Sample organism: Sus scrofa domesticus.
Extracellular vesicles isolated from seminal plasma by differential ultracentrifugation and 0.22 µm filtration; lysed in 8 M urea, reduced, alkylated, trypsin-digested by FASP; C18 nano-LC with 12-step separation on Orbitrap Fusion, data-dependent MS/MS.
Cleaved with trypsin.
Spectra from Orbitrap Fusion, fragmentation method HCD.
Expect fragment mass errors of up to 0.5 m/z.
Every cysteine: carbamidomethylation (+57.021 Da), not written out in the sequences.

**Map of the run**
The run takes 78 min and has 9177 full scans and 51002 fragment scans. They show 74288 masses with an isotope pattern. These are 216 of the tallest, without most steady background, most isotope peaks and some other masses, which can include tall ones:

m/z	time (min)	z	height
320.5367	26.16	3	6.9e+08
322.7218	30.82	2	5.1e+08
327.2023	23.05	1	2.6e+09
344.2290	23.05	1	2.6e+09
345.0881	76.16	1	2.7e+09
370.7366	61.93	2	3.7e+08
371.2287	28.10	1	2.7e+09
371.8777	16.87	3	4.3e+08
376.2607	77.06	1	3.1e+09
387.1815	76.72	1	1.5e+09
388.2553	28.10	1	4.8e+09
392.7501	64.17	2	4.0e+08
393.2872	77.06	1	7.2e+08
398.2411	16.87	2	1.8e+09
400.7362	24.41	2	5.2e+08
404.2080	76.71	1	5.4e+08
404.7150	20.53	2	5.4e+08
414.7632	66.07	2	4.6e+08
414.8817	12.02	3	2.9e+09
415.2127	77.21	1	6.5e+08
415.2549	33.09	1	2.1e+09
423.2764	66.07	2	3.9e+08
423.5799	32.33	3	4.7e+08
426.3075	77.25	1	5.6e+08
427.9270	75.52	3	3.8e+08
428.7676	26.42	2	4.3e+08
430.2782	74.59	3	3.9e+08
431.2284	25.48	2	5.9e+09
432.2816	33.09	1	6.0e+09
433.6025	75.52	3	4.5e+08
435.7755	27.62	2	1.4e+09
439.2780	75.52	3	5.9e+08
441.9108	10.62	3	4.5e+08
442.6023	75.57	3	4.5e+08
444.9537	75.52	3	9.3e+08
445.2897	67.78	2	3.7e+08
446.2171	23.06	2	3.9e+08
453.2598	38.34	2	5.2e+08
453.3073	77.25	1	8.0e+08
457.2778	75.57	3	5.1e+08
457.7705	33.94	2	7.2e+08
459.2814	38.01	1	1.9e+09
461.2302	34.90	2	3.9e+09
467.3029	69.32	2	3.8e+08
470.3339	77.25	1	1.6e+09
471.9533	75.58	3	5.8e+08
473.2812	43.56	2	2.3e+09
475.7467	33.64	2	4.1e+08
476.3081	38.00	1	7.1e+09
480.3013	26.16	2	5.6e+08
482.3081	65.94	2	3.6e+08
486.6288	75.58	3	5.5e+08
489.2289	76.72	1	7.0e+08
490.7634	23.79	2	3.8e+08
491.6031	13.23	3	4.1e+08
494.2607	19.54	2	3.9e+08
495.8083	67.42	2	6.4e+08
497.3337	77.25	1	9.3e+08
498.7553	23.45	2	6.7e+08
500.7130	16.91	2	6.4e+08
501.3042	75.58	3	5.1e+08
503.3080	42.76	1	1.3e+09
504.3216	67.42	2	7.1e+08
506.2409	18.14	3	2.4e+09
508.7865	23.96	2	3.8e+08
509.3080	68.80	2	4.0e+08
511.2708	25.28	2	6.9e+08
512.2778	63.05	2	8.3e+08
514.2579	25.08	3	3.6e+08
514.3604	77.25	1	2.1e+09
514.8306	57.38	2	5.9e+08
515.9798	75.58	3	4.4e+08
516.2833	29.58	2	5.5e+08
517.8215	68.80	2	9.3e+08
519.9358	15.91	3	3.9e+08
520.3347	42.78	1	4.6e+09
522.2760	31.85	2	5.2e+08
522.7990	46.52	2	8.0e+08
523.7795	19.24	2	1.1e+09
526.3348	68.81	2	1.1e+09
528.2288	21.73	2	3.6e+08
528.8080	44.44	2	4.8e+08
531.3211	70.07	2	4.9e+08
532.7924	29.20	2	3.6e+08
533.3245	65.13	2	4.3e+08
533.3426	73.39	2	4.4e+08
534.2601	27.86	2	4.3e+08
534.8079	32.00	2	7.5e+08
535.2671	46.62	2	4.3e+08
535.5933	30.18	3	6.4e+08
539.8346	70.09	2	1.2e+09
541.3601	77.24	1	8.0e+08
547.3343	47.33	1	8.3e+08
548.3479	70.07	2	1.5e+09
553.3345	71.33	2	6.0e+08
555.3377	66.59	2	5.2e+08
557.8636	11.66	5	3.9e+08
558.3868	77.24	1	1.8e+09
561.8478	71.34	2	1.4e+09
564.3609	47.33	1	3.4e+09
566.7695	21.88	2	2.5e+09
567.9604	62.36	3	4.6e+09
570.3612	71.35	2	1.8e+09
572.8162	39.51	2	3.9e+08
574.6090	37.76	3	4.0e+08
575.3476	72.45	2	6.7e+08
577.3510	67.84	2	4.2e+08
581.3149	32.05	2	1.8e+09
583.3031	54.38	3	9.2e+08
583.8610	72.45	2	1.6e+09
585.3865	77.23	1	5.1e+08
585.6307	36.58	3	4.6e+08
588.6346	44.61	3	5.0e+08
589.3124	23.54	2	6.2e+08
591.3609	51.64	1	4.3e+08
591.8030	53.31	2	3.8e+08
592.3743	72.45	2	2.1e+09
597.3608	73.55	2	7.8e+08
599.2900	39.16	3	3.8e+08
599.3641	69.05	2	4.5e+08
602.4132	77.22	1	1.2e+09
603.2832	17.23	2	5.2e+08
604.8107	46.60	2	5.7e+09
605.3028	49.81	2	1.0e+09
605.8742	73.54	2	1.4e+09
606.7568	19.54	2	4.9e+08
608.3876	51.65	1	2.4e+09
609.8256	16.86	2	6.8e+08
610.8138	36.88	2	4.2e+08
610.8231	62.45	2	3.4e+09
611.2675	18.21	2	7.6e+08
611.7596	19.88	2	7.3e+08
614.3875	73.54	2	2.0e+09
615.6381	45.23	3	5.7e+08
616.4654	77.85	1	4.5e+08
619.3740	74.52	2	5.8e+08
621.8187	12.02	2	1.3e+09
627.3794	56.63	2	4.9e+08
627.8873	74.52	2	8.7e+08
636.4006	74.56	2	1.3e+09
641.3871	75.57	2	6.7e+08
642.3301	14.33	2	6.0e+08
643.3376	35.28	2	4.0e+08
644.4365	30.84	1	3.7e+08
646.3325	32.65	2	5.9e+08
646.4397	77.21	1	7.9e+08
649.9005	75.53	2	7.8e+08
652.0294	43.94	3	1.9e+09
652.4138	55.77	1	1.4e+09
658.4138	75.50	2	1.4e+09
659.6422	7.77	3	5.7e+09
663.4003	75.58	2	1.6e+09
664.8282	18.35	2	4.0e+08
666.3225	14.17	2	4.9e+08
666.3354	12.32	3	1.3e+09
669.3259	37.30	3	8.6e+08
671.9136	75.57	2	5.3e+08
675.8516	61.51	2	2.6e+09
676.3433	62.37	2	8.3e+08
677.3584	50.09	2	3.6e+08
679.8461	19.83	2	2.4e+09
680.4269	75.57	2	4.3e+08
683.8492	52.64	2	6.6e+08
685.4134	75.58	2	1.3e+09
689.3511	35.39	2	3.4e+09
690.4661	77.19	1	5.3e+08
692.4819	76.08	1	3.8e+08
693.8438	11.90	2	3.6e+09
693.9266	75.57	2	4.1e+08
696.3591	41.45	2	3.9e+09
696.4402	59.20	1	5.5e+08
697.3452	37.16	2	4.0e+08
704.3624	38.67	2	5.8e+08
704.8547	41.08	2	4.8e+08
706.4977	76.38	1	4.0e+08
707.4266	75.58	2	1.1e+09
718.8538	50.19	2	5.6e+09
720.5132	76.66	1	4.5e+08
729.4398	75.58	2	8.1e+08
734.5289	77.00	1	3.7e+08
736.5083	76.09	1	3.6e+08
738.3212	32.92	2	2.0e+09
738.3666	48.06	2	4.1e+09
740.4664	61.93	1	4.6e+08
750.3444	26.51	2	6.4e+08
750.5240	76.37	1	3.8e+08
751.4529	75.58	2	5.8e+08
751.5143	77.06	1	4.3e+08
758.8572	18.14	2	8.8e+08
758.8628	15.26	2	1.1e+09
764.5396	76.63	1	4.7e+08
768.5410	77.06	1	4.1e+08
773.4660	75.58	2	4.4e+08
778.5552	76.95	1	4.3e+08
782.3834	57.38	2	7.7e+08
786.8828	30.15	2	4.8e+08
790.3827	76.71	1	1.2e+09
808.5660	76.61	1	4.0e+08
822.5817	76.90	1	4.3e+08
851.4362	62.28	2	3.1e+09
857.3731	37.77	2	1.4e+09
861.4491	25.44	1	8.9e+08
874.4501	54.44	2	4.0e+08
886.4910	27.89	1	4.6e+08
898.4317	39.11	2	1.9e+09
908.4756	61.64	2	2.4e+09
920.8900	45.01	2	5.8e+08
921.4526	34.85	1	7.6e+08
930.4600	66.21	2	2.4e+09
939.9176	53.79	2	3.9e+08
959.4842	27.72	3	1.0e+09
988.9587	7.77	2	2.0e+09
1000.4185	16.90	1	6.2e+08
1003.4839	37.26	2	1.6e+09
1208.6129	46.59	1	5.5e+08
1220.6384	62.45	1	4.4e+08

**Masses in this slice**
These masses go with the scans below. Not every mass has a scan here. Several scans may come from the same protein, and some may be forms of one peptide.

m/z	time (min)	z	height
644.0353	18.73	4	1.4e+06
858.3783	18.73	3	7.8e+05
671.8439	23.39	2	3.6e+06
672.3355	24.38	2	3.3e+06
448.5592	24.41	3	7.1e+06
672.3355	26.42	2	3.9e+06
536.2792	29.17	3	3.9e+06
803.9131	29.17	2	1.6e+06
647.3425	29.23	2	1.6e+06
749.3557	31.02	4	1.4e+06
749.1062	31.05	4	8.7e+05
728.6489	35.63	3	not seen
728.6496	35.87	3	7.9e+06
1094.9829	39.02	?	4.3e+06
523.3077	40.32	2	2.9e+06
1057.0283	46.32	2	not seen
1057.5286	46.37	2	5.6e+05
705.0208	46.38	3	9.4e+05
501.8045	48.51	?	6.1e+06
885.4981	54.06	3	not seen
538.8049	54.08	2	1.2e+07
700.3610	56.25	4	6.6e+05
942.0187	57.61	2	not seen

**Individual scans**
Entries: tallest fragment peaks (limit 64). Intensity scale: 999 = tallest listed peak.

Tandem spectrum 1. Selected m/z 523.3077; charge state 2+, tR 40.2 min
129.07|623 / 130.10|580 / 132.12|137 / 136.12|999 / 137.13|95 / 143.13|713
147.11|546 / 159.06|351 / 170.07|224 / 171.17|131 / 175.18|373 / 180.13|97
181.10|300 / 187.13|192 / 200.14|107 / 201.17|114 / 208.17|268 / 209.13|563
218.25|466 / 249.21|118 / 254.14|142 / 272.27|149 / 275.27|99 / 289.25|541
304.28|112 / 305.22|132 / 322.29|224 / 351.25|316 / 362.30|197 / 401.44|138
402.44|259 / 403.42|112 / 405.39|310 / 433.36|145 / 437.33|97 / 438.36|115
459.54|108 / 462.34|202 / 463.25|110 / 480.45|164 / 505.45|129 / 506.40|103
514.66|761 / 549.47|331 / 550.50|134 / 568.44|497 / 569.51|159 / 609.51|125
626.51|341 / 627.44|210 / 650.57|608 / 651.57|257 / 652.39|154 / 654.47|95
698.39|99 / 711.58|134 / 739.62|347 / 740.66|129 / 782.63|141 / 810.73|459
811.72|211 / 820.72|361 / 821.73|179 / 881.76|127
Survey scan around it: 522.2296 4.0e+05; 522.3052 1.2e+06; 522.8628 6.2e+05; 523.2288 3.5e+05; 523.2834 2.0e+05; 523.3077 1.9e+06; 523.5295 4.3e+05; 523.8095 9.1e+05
Proposed sequence: QPGLTFIAAK, 0.99
Ion assignments:
147.11  y1
201.17  y2-NH3
208.17  b2-H2O
209.13  b2-NH3
218.25  y2
272.27  y3-NH3
275.27  y5^2+
289.25  y3
402.44  y4
459.54  y9^2+
480.45  b5-NH3
514.66  p-H2O^2+
549.47  y5
550.50  y5 isotope
650.57  y6
651.57  y6 isotope
820.72  y8
821.73  y8 isotope

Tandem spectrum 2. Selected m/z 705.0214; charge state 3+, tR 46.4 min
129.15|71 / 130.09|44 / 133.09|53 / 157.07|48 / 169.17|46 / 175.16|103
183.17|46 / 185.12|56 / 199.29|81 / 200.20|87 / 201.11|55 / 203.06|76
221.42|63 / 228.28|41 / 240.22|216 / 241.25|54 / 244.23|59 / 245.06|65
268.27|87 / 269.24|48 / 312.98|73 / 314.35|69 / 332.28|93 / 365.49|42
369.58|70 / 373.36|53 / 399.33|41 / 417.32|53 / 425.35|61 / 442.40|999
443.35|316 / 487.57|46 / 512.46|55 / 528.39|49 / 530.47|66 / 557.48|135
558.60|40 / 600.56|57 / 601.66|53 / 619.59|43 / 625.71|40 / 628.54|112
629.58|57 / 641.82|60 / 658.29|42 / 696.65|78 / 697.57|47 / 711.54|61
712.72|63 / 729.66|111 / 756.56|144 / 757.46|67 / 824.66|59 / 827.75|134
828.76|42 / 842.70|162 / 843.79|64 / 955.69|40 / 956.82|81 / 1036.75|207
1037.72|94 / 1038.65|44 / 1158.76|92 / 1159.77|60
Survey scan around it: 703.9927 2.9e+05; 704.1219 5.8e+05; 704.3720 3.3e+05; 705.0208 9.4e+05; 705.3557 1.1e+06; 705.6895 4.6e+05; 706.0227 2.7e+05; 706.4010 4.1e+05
Proposed sequence: IAQSEAELISDEAQADPGLR, 0.99
Ion assignments:
175.16  y1
442.40  y4
443.35  y4 isotope
512.46  b5-NH3
557.48  y5
558.60  y5 isotope
600.56  b6
628.54  y6
629.58  y6 isotope
711.54  b7-H2O
729.66  b7
756.56  y7
757.46  y7 isotope
824.66  b8-H2O
827.75  y8 or b16-H2O^2+
842.70  b8
843.79  b8 isotope
955.69  b9
956.82  y9 or y18-NH3^2+
1158.76  y11
1159.77  y11 isotope

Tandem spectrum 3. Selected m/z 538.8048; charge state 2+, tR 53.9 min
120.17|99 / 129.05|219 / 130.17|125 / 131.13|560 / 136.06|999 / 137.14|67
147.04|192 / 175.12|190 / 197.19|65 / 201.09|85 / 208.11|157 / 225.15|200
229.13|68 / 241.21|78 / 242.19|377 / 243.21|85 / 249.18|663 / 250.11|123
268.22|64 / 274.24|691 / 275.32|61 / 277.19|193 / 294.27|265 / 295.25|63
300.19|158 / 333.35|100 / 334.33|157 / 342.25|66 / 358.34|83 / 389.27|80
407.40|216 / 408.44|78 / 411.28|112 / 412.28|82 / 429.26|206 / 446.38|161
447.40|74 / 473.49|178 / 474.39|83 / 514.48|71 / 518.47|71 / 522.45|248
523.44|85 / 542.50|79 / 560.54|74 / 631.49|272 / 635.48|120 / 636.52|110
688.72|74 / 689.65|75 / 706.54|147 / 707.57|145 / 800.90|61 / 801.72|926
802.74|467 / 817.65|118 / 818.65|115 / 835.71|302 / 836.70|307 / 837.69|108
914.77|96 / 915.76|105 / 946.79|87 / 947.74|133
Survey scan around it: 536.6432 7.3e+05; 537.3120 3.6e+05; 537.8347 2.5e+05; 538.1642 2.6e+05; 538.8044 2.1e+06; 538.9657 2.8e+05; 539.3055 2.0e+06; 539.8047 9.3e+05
Proposed sequence: LQEALN[Deamidated]LFK, 0.99
Ion assignments:
120.17  F immonium
225.15  b2-NH3
242.19  b2
294.27  y2
389.27  y3-H2O
407.40  y3
408.44  y3 isotope
522.45  y4
523.44  y4 isotope
635.48  y5
706.54  y6
835.71  y7

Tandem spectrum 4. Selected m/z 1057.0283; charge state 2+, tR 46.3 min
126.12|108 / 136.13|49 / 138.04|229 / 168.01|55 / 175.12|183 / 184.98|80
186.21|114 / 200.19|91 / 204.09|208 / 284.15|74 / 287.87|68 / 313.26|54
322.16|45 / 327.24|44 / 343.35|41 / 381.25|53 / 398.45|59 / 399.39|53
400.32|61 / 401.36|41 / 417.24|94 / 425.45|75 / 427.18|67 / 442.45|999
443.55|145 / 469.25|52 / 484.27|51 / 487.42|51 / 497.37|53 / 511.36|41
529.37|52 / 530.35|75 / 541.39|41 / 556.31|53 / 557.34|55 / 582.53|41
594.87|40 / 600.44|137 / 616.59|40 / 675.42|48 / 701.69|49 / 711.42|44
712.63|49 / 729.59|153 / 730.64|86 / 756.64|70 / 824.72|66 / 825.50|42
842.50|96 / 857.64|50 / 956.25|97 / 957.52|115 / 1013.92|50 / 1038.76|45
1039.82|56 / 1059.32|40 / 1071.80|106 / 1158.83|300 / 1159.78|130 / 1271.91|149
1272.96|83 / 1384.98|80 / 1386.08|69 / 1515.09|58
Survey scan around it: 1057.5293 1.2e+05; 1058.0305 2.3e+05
The same neutral mass as scan 2, in a different charge state and at about the same time. Recurring here: scan 2's b6, b7, b8, y1, y4, y5, y7 and y11.
Proposed sequence: IAQSEAELISDEAQADPGLR, 0.99
Ion assignments:
175.12  y1
313.26  b3
327.24  y3-H2O
400.32  b4
425.45  y4-NH3
442.45  y4
443.55  y4 isotope
511.36  b5-H2O
529.37  b5
557.34  y5
582.53  b6-H2O
600.44  b6
701.69  a7
711.42  b7-H2O
712.63  b7-NH3
729.59  b7
730.64  b7 isotope
756.64  y7
824.72  b8-H2O
842.50  b8
857.64  y16^2+
1071.80  y10
1158.83  y11
1159.78  y11 isotope
1271.91  y12
1272.96  y12 isotope
1384.98  y13
1386.08  y13 isotope

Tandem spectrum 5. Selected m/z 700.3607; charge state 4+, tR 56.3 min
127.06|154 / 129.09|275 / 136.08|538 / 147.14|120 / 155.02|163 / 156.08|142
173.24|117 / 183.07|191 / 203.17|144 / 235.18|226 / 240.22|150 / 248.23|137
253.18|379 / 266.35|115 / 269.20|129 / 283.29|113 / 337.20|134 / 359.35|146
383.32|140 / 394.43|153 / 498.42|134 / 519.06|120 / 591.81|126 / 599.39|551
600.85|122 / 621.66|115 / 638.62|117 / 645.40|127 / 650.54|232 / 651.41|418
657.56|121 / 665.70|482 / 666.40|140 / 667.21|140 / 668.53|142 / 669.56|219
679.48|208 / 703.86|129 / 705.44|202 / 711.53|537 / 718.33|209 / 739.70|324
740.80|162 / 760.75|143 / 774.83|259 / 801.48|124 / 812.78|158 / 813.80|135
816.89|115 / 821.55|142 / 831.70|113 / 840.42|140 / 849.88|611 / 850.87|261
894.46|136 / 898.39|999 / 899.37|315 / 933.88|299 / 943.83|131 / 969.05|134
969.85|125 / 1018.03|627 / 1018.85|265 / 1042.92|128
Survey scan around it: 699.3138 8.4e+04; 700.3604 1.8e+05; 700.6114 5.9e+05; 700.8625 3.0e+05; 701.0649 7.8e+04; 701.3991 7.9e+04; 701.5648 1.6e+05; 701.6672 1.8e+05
Proposed sequence: GGQTGPLGPPAAPPSFRPEDELEHLTK, 0.90
Ion assignments:
129.09  y1-H2O
147.14  y1
248.23  y2
498.42  y4 or b6
599.39  y15^3+ or b14^2+
651.41  b8-NH3
668.53  b8
711.53  y19^3+
849.88  y14^2+
898.39  y15^2+
969.05  y17^2+

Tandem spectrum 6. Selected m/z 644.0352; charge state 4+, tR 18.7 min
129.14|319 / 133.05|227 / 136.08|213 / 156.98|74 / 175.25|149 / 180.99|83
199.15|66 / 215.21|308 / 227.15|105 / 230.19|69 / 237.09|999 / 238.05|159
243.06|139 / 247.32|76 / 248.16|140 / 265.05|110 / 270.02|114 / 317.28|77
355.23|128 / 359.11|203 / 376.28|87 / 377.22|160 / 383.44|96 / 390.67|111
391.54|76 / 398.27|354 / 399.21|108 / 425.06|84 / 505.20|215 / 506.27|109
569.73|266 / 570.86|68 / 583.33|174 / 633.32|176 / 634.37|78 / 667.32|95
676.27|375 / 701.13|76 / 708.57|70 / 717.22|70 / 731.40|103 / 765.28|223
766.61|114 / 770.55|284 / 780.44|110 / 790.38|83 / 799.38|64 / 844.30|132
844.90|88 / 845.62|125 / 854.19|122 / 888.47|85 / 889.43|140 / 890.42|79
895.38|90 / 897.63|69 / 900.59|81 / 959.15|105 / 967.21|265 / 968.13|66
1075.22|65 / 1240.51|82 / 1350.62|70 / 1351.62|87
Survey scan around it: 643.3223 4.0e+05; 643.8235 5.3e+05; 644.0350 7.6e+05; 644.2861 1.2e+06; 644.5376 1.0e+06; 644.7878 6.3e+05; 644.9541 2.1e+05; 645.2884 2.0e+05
Proposed sequence: TYCSEPEKVEPDNEDFKESNR, 0.99
Ion assignments:
136.08  Y immonium
156.98  y1-H2O
175.25  y1
237.09  a2
265.05  b2
317.28  y5^2+
359.11  y3-NH3
376.28  y3
390.67  y6^2+
425.06  b3
505.20  y4
569.73  y9^2+ or y14^3+
633.32  y5
634.37  y5 isotope
676.27  y11^2+
717.22  y18^3+
731.40  y12-H2O^2+
770.55  y19^3+
780.44  y6
844.90  y14-H2O^2+
854.19  y14^2+
888.47  b15-H2O^2+
895.38  y7
897.63  b15^2+
967.21  y16^2+
1075.22  y18^2+
1350.62  y11

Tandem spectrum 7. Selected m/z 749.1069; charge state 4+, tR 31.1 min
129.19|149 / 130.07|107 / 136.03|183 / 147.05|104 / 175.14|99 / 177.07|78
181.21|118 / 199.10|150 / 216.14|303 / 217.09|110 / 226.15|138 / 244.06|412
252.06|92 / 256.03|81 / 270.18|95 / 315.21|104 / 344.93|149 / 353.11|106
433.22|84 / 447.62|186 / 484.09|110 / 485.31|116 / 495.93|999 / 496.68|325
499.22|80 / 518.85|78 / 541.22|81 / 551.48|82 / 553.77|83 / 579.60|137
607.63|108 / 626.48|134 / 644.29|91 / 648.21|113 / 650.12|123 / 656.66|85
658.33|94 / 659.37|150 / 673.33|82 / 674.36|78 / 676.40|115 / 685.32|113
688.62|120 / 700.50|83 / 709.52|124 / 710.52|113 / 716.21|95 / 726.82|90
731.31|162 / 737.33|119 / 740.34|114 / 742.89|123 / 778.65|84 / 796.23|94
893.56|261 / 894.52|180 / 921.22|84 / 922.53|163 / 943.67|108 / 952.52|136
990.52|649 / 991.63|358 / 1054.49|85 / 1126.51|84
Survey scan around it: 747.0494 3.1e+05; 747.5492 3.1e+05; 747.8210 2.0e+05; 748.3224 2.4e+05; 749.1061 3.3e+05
Proposed sequence: SQEGTYYASHYISSSENVPPSASHVAPK, 0.99
Ion assignments:
129.19  y1-H2O
136.03  Y immonium
147.05  y1
199.10  b2-NH3
216.14  b2
226.15  y2-H2O
244.06  y2
315.21  y3
495.93  y10^2+
551.48  y5
644.29  b11^2+
648.21  b6-H2O
709.52  y7
893.56  y9
894.52  y9 isotope
990.52  y10
991.63  y10 isotope

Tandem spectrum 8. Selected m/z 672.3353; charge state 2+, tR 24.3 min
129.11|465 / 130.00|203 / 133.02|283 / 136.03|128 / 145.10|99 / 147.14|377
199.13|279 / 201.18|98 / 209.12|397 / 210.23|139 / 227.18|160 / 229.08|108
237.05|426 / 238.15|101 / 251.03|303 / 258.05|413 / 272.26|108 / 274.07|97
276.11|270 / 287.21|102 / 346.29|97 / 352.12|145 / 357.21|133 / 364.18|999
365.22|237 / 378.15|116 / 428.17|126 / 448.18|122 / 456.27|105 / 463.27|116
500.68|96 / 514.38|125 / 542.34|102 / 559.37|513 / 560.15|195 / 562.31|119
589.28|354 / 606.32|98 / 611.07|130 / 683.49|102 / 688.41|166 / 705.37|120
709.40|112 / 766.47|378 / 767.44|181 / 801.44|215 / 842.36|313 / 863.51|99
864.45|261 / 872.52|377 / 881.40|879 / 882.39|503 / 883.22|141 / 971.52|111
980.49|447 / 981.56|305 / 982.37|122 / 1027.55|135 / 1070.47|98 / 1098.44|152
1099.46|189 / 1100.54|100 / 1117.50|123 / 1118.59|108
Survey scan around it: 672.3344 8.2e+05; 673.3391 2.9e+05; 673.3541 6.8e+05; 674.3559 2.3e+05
Proposed sequence: ILHVN[Deamidated]GFNGDEK, 0.85; else ILHVNGFN[Deamidated]GDEK, 0.10
Ion assignments, taking the likeliest candidate:
129.11  y1-H2O
147.14  y1
199.13  a2
209.12  b2-H2O
227.18  b2
276.11  y2
346.29  b3-H2O
364.18  b3
365.22  b3 isotope
448.18  y4
463.27  b4
559.37  y10^2+
562.31  y5
709.40  y6
766.47  y7
767.44  y7 isotope
864.45  y8-NH3
881.40  y8
882.39  y8 isotope
980.49  y9
981.56  y9 isotope
1099.46  y10-H2O
1100.54  y10-H2O isotope
1117.50  y10
1118.59  y10 isotope

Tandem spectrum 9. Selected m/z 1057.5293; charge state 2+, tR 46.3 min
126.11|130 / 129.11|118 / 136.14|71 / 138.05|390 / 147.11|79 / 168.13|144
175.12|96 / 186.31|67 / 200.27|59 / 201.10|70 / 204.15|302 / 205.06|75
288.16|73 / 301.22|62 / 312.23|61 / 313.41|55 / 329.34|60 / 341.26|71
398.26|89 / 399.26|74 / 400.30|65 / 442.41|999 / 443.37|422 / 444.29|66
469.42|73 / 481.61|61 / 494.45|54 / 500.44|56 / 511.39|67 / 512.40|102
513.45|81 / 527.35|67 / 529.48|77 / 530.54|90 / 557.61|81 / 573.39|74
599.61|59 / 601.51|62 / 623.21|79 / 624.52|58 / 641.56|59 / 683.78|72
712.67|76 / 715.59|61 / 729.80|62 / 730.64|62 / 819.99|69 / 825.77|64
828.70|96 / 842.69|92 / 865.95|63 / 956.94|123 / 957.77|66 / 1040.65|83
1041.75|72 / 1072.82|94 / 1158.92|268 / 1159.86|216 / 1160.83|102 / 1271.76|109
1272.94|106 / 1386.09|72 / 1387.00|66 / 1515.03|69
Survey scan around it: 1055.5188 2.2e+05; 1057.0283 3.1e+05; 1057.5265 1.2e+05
Proposed sequence: IAQSEAELISDEAQADPGLR picked at isotope +1, 0.99
Ion assignments:
175.12  y1
442.41  y4
511.39  b5-H2O
512.40  b5-NH3
529.48  b5
557.61  y5
712.67  b7-NH3
729.80  b7
825.77  b8-NH3
842.69  b8
956.94  y9
957.77  y9 isotope
1158.92  y11
1159.86  y11 isotope
1271.76  y12
1272.94  y12 isotope

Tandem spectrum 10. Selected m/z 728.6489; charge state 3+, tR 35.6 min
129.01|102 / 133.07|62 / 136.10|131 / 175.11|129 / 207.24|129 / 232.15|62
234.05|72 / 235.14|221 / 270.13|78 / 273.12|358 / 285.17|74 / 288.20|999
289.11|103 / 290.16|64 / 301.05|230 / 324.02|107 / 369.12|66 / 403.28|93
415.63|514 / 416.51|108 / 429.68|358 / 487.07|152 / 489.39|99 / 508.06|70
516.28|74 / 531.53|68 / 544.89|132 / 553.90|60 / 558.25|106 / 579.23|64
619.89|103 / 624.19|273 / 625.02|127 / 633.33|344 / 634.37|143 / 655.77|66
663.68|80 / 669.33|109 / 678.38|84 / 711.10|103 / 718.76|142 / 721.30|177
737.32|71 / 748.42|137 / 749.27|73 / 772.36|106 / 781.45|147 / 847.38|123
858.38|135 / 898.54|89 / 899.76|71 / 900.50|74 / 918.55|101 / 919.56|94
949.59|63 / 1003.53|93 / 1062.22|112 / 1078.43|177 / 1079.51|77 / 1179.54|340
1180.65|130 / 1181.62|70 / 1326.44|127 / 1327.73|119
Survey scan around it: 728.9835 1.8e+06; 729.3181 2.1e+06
Proposed sequence: HYCYPHFTCAVDTEN[Deamidated]IR, 0.99
Ion assignments:
136.10  Y immonium
175.11  y1
270.13  y2-H2O
273.12  a2
288.20  y2
301.05  b2
403.28  y3
429.68  b6^2+
544.89  b8-H2O^2+
553.90  b8^2+
624.19  b4
625.02  b4 isotope
633.33  y5
634.37  y5 isotope
663.68  y11^2+
669.33  b10^2+
718.76  b11^2+
721.30  b5
748.42  y6
749.27  y6 isotope
847.38  y7
858.38  b6
900.50  y8-H2O
918.55  y8
1078.43  y9
1079.51  y9 isotope
1179.54  y10
1180.65  y10 isotope

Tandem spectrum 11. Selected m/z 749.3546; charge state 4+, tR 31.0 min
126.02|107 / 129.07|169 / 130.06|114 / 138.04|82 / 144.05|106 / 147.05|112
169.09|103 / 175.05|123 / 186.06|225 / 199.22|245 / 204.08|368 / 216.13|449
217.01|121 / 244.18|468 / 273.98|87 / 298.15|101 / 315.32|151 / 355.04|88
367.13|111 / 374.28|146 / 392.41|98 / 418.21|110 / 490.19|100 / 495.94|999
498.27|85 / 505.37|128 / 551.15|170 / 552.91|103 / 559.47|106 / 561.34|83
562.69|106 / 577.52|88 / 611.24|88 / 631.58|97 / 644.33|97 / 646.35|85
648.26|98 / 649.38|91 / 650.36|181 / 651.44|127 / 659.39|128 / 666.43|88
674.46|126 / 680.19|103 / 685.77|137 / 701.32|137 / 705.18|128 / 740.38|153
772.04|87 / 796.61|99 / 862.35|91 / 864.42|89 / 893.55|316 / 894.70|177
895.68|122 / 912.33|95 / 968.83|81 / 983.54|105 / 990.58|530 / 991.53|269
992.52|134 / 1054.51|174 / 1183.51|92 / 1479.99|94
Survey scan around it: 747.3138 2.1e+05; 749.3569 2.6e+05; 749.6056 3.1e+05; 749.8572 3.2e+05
Proposed sequence: SQEGTYYASHYISSSENVPPSASHVAPK picked at isotope +1, 0.85; else SQEGTYYASHYISSSEN[Deamidated]VPPSASHVAPK, 0.10
Ion assignments, taking the likeliest candidate:
147.05  y1
216.13  b2
244.18  y2
315.32  y3
495.94  y10^2+
562.69  b10^2+
644.33  b11^2+
648.26  b6-H2O
666.43  b6
893.55  y9
894.70  y9 isotope
990.58  y10
991.53  y10 isotope

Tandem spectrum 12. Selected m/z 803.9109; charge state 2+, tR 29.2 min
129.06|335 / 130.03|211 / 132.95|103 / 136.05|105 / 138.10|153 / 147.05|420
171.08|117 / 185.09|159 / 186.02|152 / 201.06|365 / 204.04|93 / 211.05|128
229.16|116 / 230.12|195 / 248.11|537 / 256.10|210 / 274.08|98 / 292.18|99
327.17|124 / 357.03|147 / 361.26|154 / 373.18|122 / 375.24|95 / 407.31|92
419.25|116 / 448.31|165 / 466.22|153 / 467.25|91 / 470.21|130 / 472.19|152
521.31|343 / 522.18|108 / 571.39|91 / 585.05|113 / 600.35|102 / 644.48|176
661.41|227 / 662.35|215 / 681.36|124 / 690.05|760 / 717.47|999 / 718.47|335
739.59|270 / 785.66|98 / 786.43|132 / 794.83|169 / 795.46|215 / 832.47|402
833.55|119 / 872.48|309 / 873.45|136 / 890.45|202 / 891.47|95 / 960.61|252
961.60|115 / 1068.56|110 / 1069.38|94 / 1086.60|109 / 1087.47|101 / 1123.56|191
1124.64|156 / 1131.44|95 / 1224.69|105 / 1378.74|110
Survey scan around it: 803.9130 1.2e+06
Proposed sequence: EVGPTYKDPVCLTK, 0.99
Ion assignments:
129.06  y1-H2O
136.05  Y immonium
147.05  y1
201.06  a2
211.05  b2-H2O
229.16  b2
230.12  y2-H2O
248.11  y2
361.26  y3
466.22  b5-H2O
521.31  y4
522.18  y4 isotope
661.41  y11^2+
690.05  y12^2+
717.47  y6
718.47  y6 isotope
739.59  y13^2+
794.83  p-H2O^2+
832.47  y7
833.55  y7 isotope
872.48  b8-H2O
890.45  b8
891.47  b8 isotope
960.61  y8
961.60  y8 isotope
1068.56  b10-H2O
1069.38  b10-H2O isotope
1086.60  b10
1123.56  y9
1124.64  y9 isotope
1224.69  y10
1378.74  y12

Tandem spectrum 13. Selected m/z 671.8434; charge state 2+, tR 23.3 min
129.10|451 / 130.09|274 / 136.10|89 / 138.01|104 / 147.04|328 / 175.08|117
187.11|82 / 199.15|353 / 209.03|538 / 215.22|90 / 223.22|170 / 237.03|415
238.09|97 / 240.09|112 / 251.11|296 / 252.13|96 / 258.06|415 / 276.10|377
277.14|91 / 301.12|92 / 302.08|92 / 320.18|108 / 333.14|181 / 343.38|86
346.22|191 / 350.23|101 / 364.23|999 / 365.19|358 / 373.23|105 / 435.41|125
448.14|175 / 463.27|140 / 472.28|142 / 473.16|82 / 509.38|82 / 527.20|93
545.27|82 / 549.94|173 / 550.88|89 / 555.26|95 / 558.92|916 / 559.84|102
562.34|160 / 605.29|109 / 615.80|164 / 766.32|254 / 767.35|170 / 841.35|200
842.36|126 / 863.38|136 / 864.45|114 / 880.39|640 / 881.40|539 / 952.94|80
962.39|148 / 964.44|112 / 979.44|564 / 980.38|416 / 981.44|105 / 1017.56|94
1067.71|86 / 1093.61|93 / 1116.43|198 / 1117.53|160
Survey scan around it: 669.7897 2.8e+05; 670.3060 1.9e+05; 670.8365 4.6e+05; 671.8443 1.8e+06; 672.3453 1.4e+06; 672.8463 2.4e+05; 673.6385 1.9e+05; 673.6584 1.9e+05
Compared with scan 8, the neutral mass is about 0.98 Da lighter. Shared peaks include scan 8's b3, b4, y1, y2, y4, y5, y7 and y10^2+.
Proposed sequence: ILHVNGFNGDEK, 0.99
Ion assignments:
129.10  y1-H2O
147.04  y1
199.15  a2
276.10  y2
346.22  b3-H2O
364.23  b3
365.19  b3 isotope
448.14  y4
463.27  b4
558.92  y10^2+
562.34  y5
766.32  y7
880.39  y8
962.39  y9-NH3
979.44  y9
980.38  y9 isotope
1116.43  y10
1117.53  y10 isotope

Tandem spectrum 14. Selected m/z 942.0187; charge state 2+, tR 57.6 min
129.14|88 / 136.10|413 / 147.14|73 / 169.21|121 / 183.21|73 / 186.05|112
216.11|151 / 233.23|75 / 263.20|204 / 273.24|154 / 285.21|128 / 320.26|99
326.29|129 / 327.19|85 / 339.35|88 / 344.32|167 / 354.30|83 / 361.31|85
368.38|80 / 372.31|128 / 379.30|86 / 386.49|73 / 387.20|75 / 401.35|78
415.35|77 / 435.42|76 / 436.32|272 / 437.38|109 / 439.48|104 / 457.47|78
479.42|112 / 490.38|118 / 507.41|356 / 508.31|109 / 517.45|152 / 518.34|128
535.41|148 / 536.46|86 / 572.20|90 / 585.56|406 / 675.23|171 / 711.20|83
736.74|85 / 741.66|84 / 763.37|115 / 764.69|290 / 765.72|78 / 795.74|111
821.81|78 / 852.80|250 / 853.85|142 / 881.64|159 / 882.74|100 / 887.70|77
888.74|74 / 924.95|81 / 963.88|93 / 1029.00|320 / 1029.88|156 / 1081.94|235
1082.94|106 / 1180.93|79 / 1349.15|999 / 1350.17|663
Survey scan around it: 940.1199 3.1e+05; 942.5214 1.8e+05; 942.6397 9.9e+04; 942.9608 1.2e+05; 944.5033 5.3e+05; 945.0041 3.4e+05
Proposed sequence: YSQGVPAVTQGPIPEVLK, 0.99
Ion assignments:
147.14  y1
233.23  b2-H2O
361.31  b3-H2O
379.30  b3
436.32  b4
437.38  b4 isotope
507.41  a5
517.45  b5-H2O
535.41  b5
585.56  y5
675.23  y13^2+
795.74  y7
852.80  y8
853.85  y8 isotope
1081.94  y10
1082.94  y10 isotope
1180.93  y11
1349.15  y13
1350.17  y13 isotope

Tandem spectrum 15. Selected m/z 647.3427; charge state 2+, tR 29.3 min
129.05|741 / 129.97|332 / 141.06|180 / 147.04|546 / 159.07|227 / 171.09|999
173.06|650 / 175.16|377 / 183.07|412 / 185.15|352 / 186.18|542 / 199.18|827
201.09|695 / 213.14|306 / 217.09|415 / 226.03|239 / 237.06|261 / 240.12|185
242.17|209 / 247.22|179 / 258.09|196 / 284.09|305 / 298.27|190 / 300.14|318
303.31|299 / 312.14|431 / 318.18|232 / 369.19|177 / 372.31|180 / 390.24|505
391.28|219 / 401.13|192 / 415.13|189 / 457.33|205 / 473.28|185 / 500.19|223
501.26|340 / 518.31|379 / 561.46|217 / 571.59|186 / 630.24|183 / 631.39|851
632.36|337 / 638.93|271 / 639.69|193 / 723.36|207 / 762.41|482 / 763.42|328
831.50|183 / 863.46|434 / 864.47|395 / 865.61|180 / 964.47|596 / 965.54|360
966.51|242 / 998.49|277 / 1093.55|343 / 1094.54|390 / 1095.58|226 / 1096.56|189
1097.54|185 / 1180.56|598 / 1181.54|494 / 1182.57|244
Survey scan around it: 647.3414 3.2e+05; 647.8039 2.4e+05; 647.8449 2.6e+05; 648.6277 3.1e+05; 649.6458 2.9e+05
Proposed sequence: ISETTMLQSGVK, 0.99
Ion assignments:
129.05  y1-H2O
147.04  y1
173.06  a2
183.07  b2-H2O
201.09  b2
303.31  y3
312.14  b3-H2O
372.31  y4-H2O
390.24  y4
500.19  y5-H2O
518.31  y5
631.39  y6
632.36  y6 isotope
762.41  y7
863.46  y8
964.47  y9
965.54  y9 isotope
1093.55  y10
1180.56  y11
1181.54  y11 isotope

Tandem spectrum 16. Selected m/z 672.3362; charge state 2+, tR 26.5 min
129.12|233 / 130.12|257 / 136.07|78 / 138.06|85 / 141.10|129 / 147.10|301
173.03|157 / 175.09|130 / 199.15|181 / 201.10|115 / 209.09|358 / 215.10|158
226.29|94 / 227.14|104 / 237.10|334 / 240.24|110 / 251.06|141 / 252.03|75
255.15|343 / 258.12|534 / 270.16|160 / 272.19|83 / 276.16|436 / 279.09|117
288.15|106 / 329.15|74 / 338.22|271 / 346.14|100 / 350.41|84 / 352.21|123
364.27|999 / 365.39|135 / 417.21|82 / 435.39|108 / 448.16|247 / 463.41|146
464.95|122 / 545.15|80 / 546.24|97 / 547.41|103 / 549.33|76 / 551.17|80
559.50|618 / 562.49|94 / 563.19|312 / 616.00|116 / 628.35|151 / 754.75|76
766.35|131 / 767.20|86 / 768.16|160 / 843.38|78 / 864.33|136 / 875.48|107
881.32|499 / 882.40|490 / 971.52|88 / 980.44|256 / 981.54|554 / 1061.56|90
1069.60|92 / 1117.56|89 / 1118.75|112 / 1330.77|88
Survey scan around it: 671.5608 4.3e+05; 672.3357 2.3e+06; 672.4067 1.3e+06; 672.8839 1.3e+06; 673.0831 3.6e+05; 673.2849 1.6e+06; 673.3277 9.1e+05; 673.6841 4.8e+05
Same precursor as scan 8, but 2 min later. A modification may sit on another residue here, which would move the fragments between the two sites. Recurring here: that scan's b4, y1, y2, y4, y8, y9, y10 and y10^2+.
Proposed sequence: ILHVNGFN[Deamidated]GDEK, 0.80; else ILHVN[Deamidated]GFNGDEK, 0.15
Ion assignments, taking the likeliest candidate:
129.12  y1-H2O
130.12  y1-NH3
147.10  y1
199.15  a2
209.09  b2-H2O
227.14  b2
258.12  y2-H2O
276.16  y2
346.14  b3-H2O
364.27  b3
365.39  b3 isotope
435.39  a4
448.16  y4
463.41  b4
545.15  y5-H2O
546.24  y5-NH3
549.33  a5
559.50  y10^2+
563.19  y5
616.00  y11^2+
864.33  y8-NH3
881.32  y8
980.44  y9
1117.56  y10

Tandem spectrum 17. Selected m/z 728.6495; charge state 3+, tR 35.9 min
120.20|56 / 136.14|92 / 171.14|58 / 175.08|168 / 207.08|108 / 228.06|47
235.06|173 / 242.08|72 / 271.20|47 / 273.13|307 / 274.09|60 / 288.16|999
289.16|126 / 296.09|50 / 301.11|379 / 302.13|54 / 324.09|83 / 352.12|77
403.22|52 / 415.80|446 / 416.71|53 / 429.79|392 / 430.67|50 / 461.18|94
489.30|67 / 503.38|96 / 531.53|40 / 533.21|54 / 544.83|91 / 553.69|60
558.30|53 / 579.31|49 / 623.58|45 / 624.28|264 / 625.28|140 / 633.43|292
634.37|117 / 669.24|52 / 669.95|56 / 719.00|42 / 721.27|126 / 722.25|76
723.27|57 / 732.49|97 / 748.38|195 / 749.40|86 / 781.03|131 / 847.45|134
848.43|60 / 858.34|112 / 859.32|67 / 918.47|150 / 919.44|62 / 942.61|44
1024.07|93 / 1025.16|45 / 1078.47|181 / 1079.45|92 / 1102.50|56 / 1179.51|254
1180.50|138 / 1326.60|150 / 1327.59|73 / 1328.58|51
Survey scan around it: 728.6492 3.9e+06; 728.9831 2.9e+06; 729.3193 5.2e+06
The same precursor as scan 10 and at about the same time. Shared peaks include scan 10's y2, y3, y5, y6, y7, y8, y9 and y10.
Proposed sequence: HYCYPHFTCAVDTEN[Deamidated]IR, 0.99
Ion assignments:
120.20  F immonium
136.14  Y immonium
175.08  y1
271.20  y2-NH3
273.13  a2
288.16  y2
301.11  b2
403.22  y3
429.79  b6^2+
461.18  b3
503.38  b7^2+
544.83  b8-H2O^2+
553.69  b8^2+
624.28  b4
625.28  b4 isotope
633.43  y5
634.37  y5 isotope
669.24  b10^2+
719.00  b11^2+
721.27  b5
722.25  b5 isotope
732.49  y12^2+
748.38  y6
749.40  y6 isotope
781.03  y13^2+
847.45  y7
848.43  y7 isotope
858.34  b6
859.32  b6 isotope
918.47  y8
919.44  y8 isotope
942.61  y15^2+
1024.07  y16^2+
1078.47  y9
1079.45  y9 isotope
1179.51  y10
1180.50  y10 isotope
1326.60  y11
1327.59  y11 isotope

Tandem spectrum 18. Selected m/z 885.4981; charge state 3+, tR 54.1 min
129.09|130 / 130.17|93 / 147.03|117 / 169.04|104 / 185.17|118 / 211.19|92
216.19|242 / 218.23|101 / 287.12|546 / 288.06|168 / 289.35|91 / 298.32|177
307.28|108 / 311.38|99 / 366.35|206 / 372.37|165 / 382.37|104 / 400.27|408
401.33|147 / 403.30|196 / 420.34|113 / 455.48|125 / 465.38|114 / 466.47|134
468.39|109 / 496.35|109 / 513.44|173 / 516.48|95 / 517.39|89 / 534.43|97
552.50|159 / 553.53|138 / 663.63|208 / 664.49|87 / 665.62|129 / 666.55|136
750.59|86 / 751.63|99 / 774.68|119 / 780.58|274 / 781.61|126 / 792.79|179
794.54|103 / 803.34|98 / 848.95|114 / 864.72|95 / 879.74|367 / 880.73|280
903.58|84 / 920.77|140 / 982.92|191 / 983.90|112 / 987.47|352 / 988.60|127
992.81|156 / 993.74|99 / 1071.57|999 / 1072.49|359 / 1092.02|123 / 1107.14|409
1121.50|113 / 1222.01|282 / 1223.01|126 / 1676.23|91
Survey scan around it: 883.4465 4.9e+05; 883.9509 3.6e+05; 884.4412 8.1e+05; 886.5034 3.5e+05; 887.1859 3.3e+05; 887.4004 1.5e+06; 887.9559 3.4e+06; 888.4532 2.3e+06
Proposed sequence: SQALLPAPLSPGATKPAAPGPQDTVIR picked at isotope +1, 0.90
Ion assignments:
216.19  b2
287.12  b3
366.35  y6^2+
382.37  b4-H2O
400.27  b4
401.33  b4 isotope
496.35  b5-NH3
513.44  b5
666.55  y13-H2O^2+
987.47  y20^2+
1071.57  y22^2+

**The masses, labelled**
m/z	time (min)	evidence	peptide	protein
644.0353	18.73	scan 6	TYCSEPEKVEPDNEDFKESNR	Ceruloplasmin (I3VKE6)
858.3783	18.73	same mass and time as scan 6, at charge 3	TYCSEPEKVEPDNEDFKESNR	Ceruloplasmin (I3VKE6)
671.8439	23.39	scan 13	ILHVNGFNGDEK	GNAS
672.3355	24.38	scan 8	ILHVN[Deamidated]GFNGDEK (site uncertain)	GNAS
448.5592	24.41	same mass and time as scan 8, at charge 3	ILHVN[Deamidated]GFNGDEK (site uncertain)	GNAS
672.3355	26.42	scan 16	ILHVNGFN[Deamidated]GDEK (site uncertain)	GNAS
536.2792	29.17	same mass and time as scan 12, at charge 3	EVGPTYKDPVCLTK	Ceruloplasmin (I3VKE6)
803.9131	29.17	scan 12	EVGPTYKDPVCLTK	Ceruloplasmin (I3VKE6)
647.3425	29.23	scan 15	ISETTMLQSGVK	Afadin (A0A480LBU8)
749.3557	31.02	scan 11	SQEGTYYASHYISSSENVPPSASHVAPK picked at isotope +1	Ceruloplasmin (I3VKE6)
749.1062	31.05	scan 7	SQEGTYYASHYISSSENVPPSASHVAPK	Ceruloplasmin (I3VKE6)
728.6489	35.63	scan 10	HYCYPHFTCAVDTEN[Deamidated]IR	GNAS
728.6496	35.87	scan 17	HYCYPHFTCAVDTEN[Deamidated]IR	GNAS
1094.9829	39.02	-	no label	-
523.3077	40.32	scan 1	QPGLTFIAAK	Cathepsin D (A0A480M5F4)
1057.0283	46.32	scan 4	IAQSEAELISDEAQADPGLR	MYO6
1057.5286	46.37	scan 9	IAQSEAELISDEAQADPGLR picked at isotope +1	MYO6
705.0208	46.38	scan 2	IAQSEAELISDEAQADPGLR	MYO6
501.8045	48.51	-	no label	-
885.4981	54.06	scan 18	SQALLPAPLSPGATKPAAPGPQDTVIR picked at isotope +1	Afadin (A0A480LBU8)
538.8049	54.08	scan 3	LQEALN[Deamidated]LFK	GNAS
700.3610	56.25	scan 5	GGQTGPLGPPAAPPSFRPEDELEHLTK	LIM domain containing preferred translocation partner in lipoma (A0A8D1D2G4)
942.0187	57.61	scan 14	YSQGVPAVTQGPIPEVLK	Cathepsin D (A0A480M5F4)

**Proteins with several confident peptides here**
- Scans 1 and 14: 2 peptides of Cathepsin D (A0A480M5F4). These scans cover residues 117-134 and 245-254 of its 472 residues.
- Scans 3, 8, 10, 13, 16 and 17: 3 peptides of Guanine nucleotide-binding protein G(s) subunit alpha (GNAS, P29797). These scans cover residues 62-73, 251-259 and 360-376 of its 397 residues.
- Scans 6, 7, 11 and 12: 3 peptides of Ceruloplasmin (I3VKE6). These scans cover residues 238-258, 485-512 and 524-537 of its 1100 residues.
- Scans 15 and 18: 2 peptides of Afadin (A0A480LBU8). These scans cover residues 463-474 and 1429-1455 of its 1792 residues.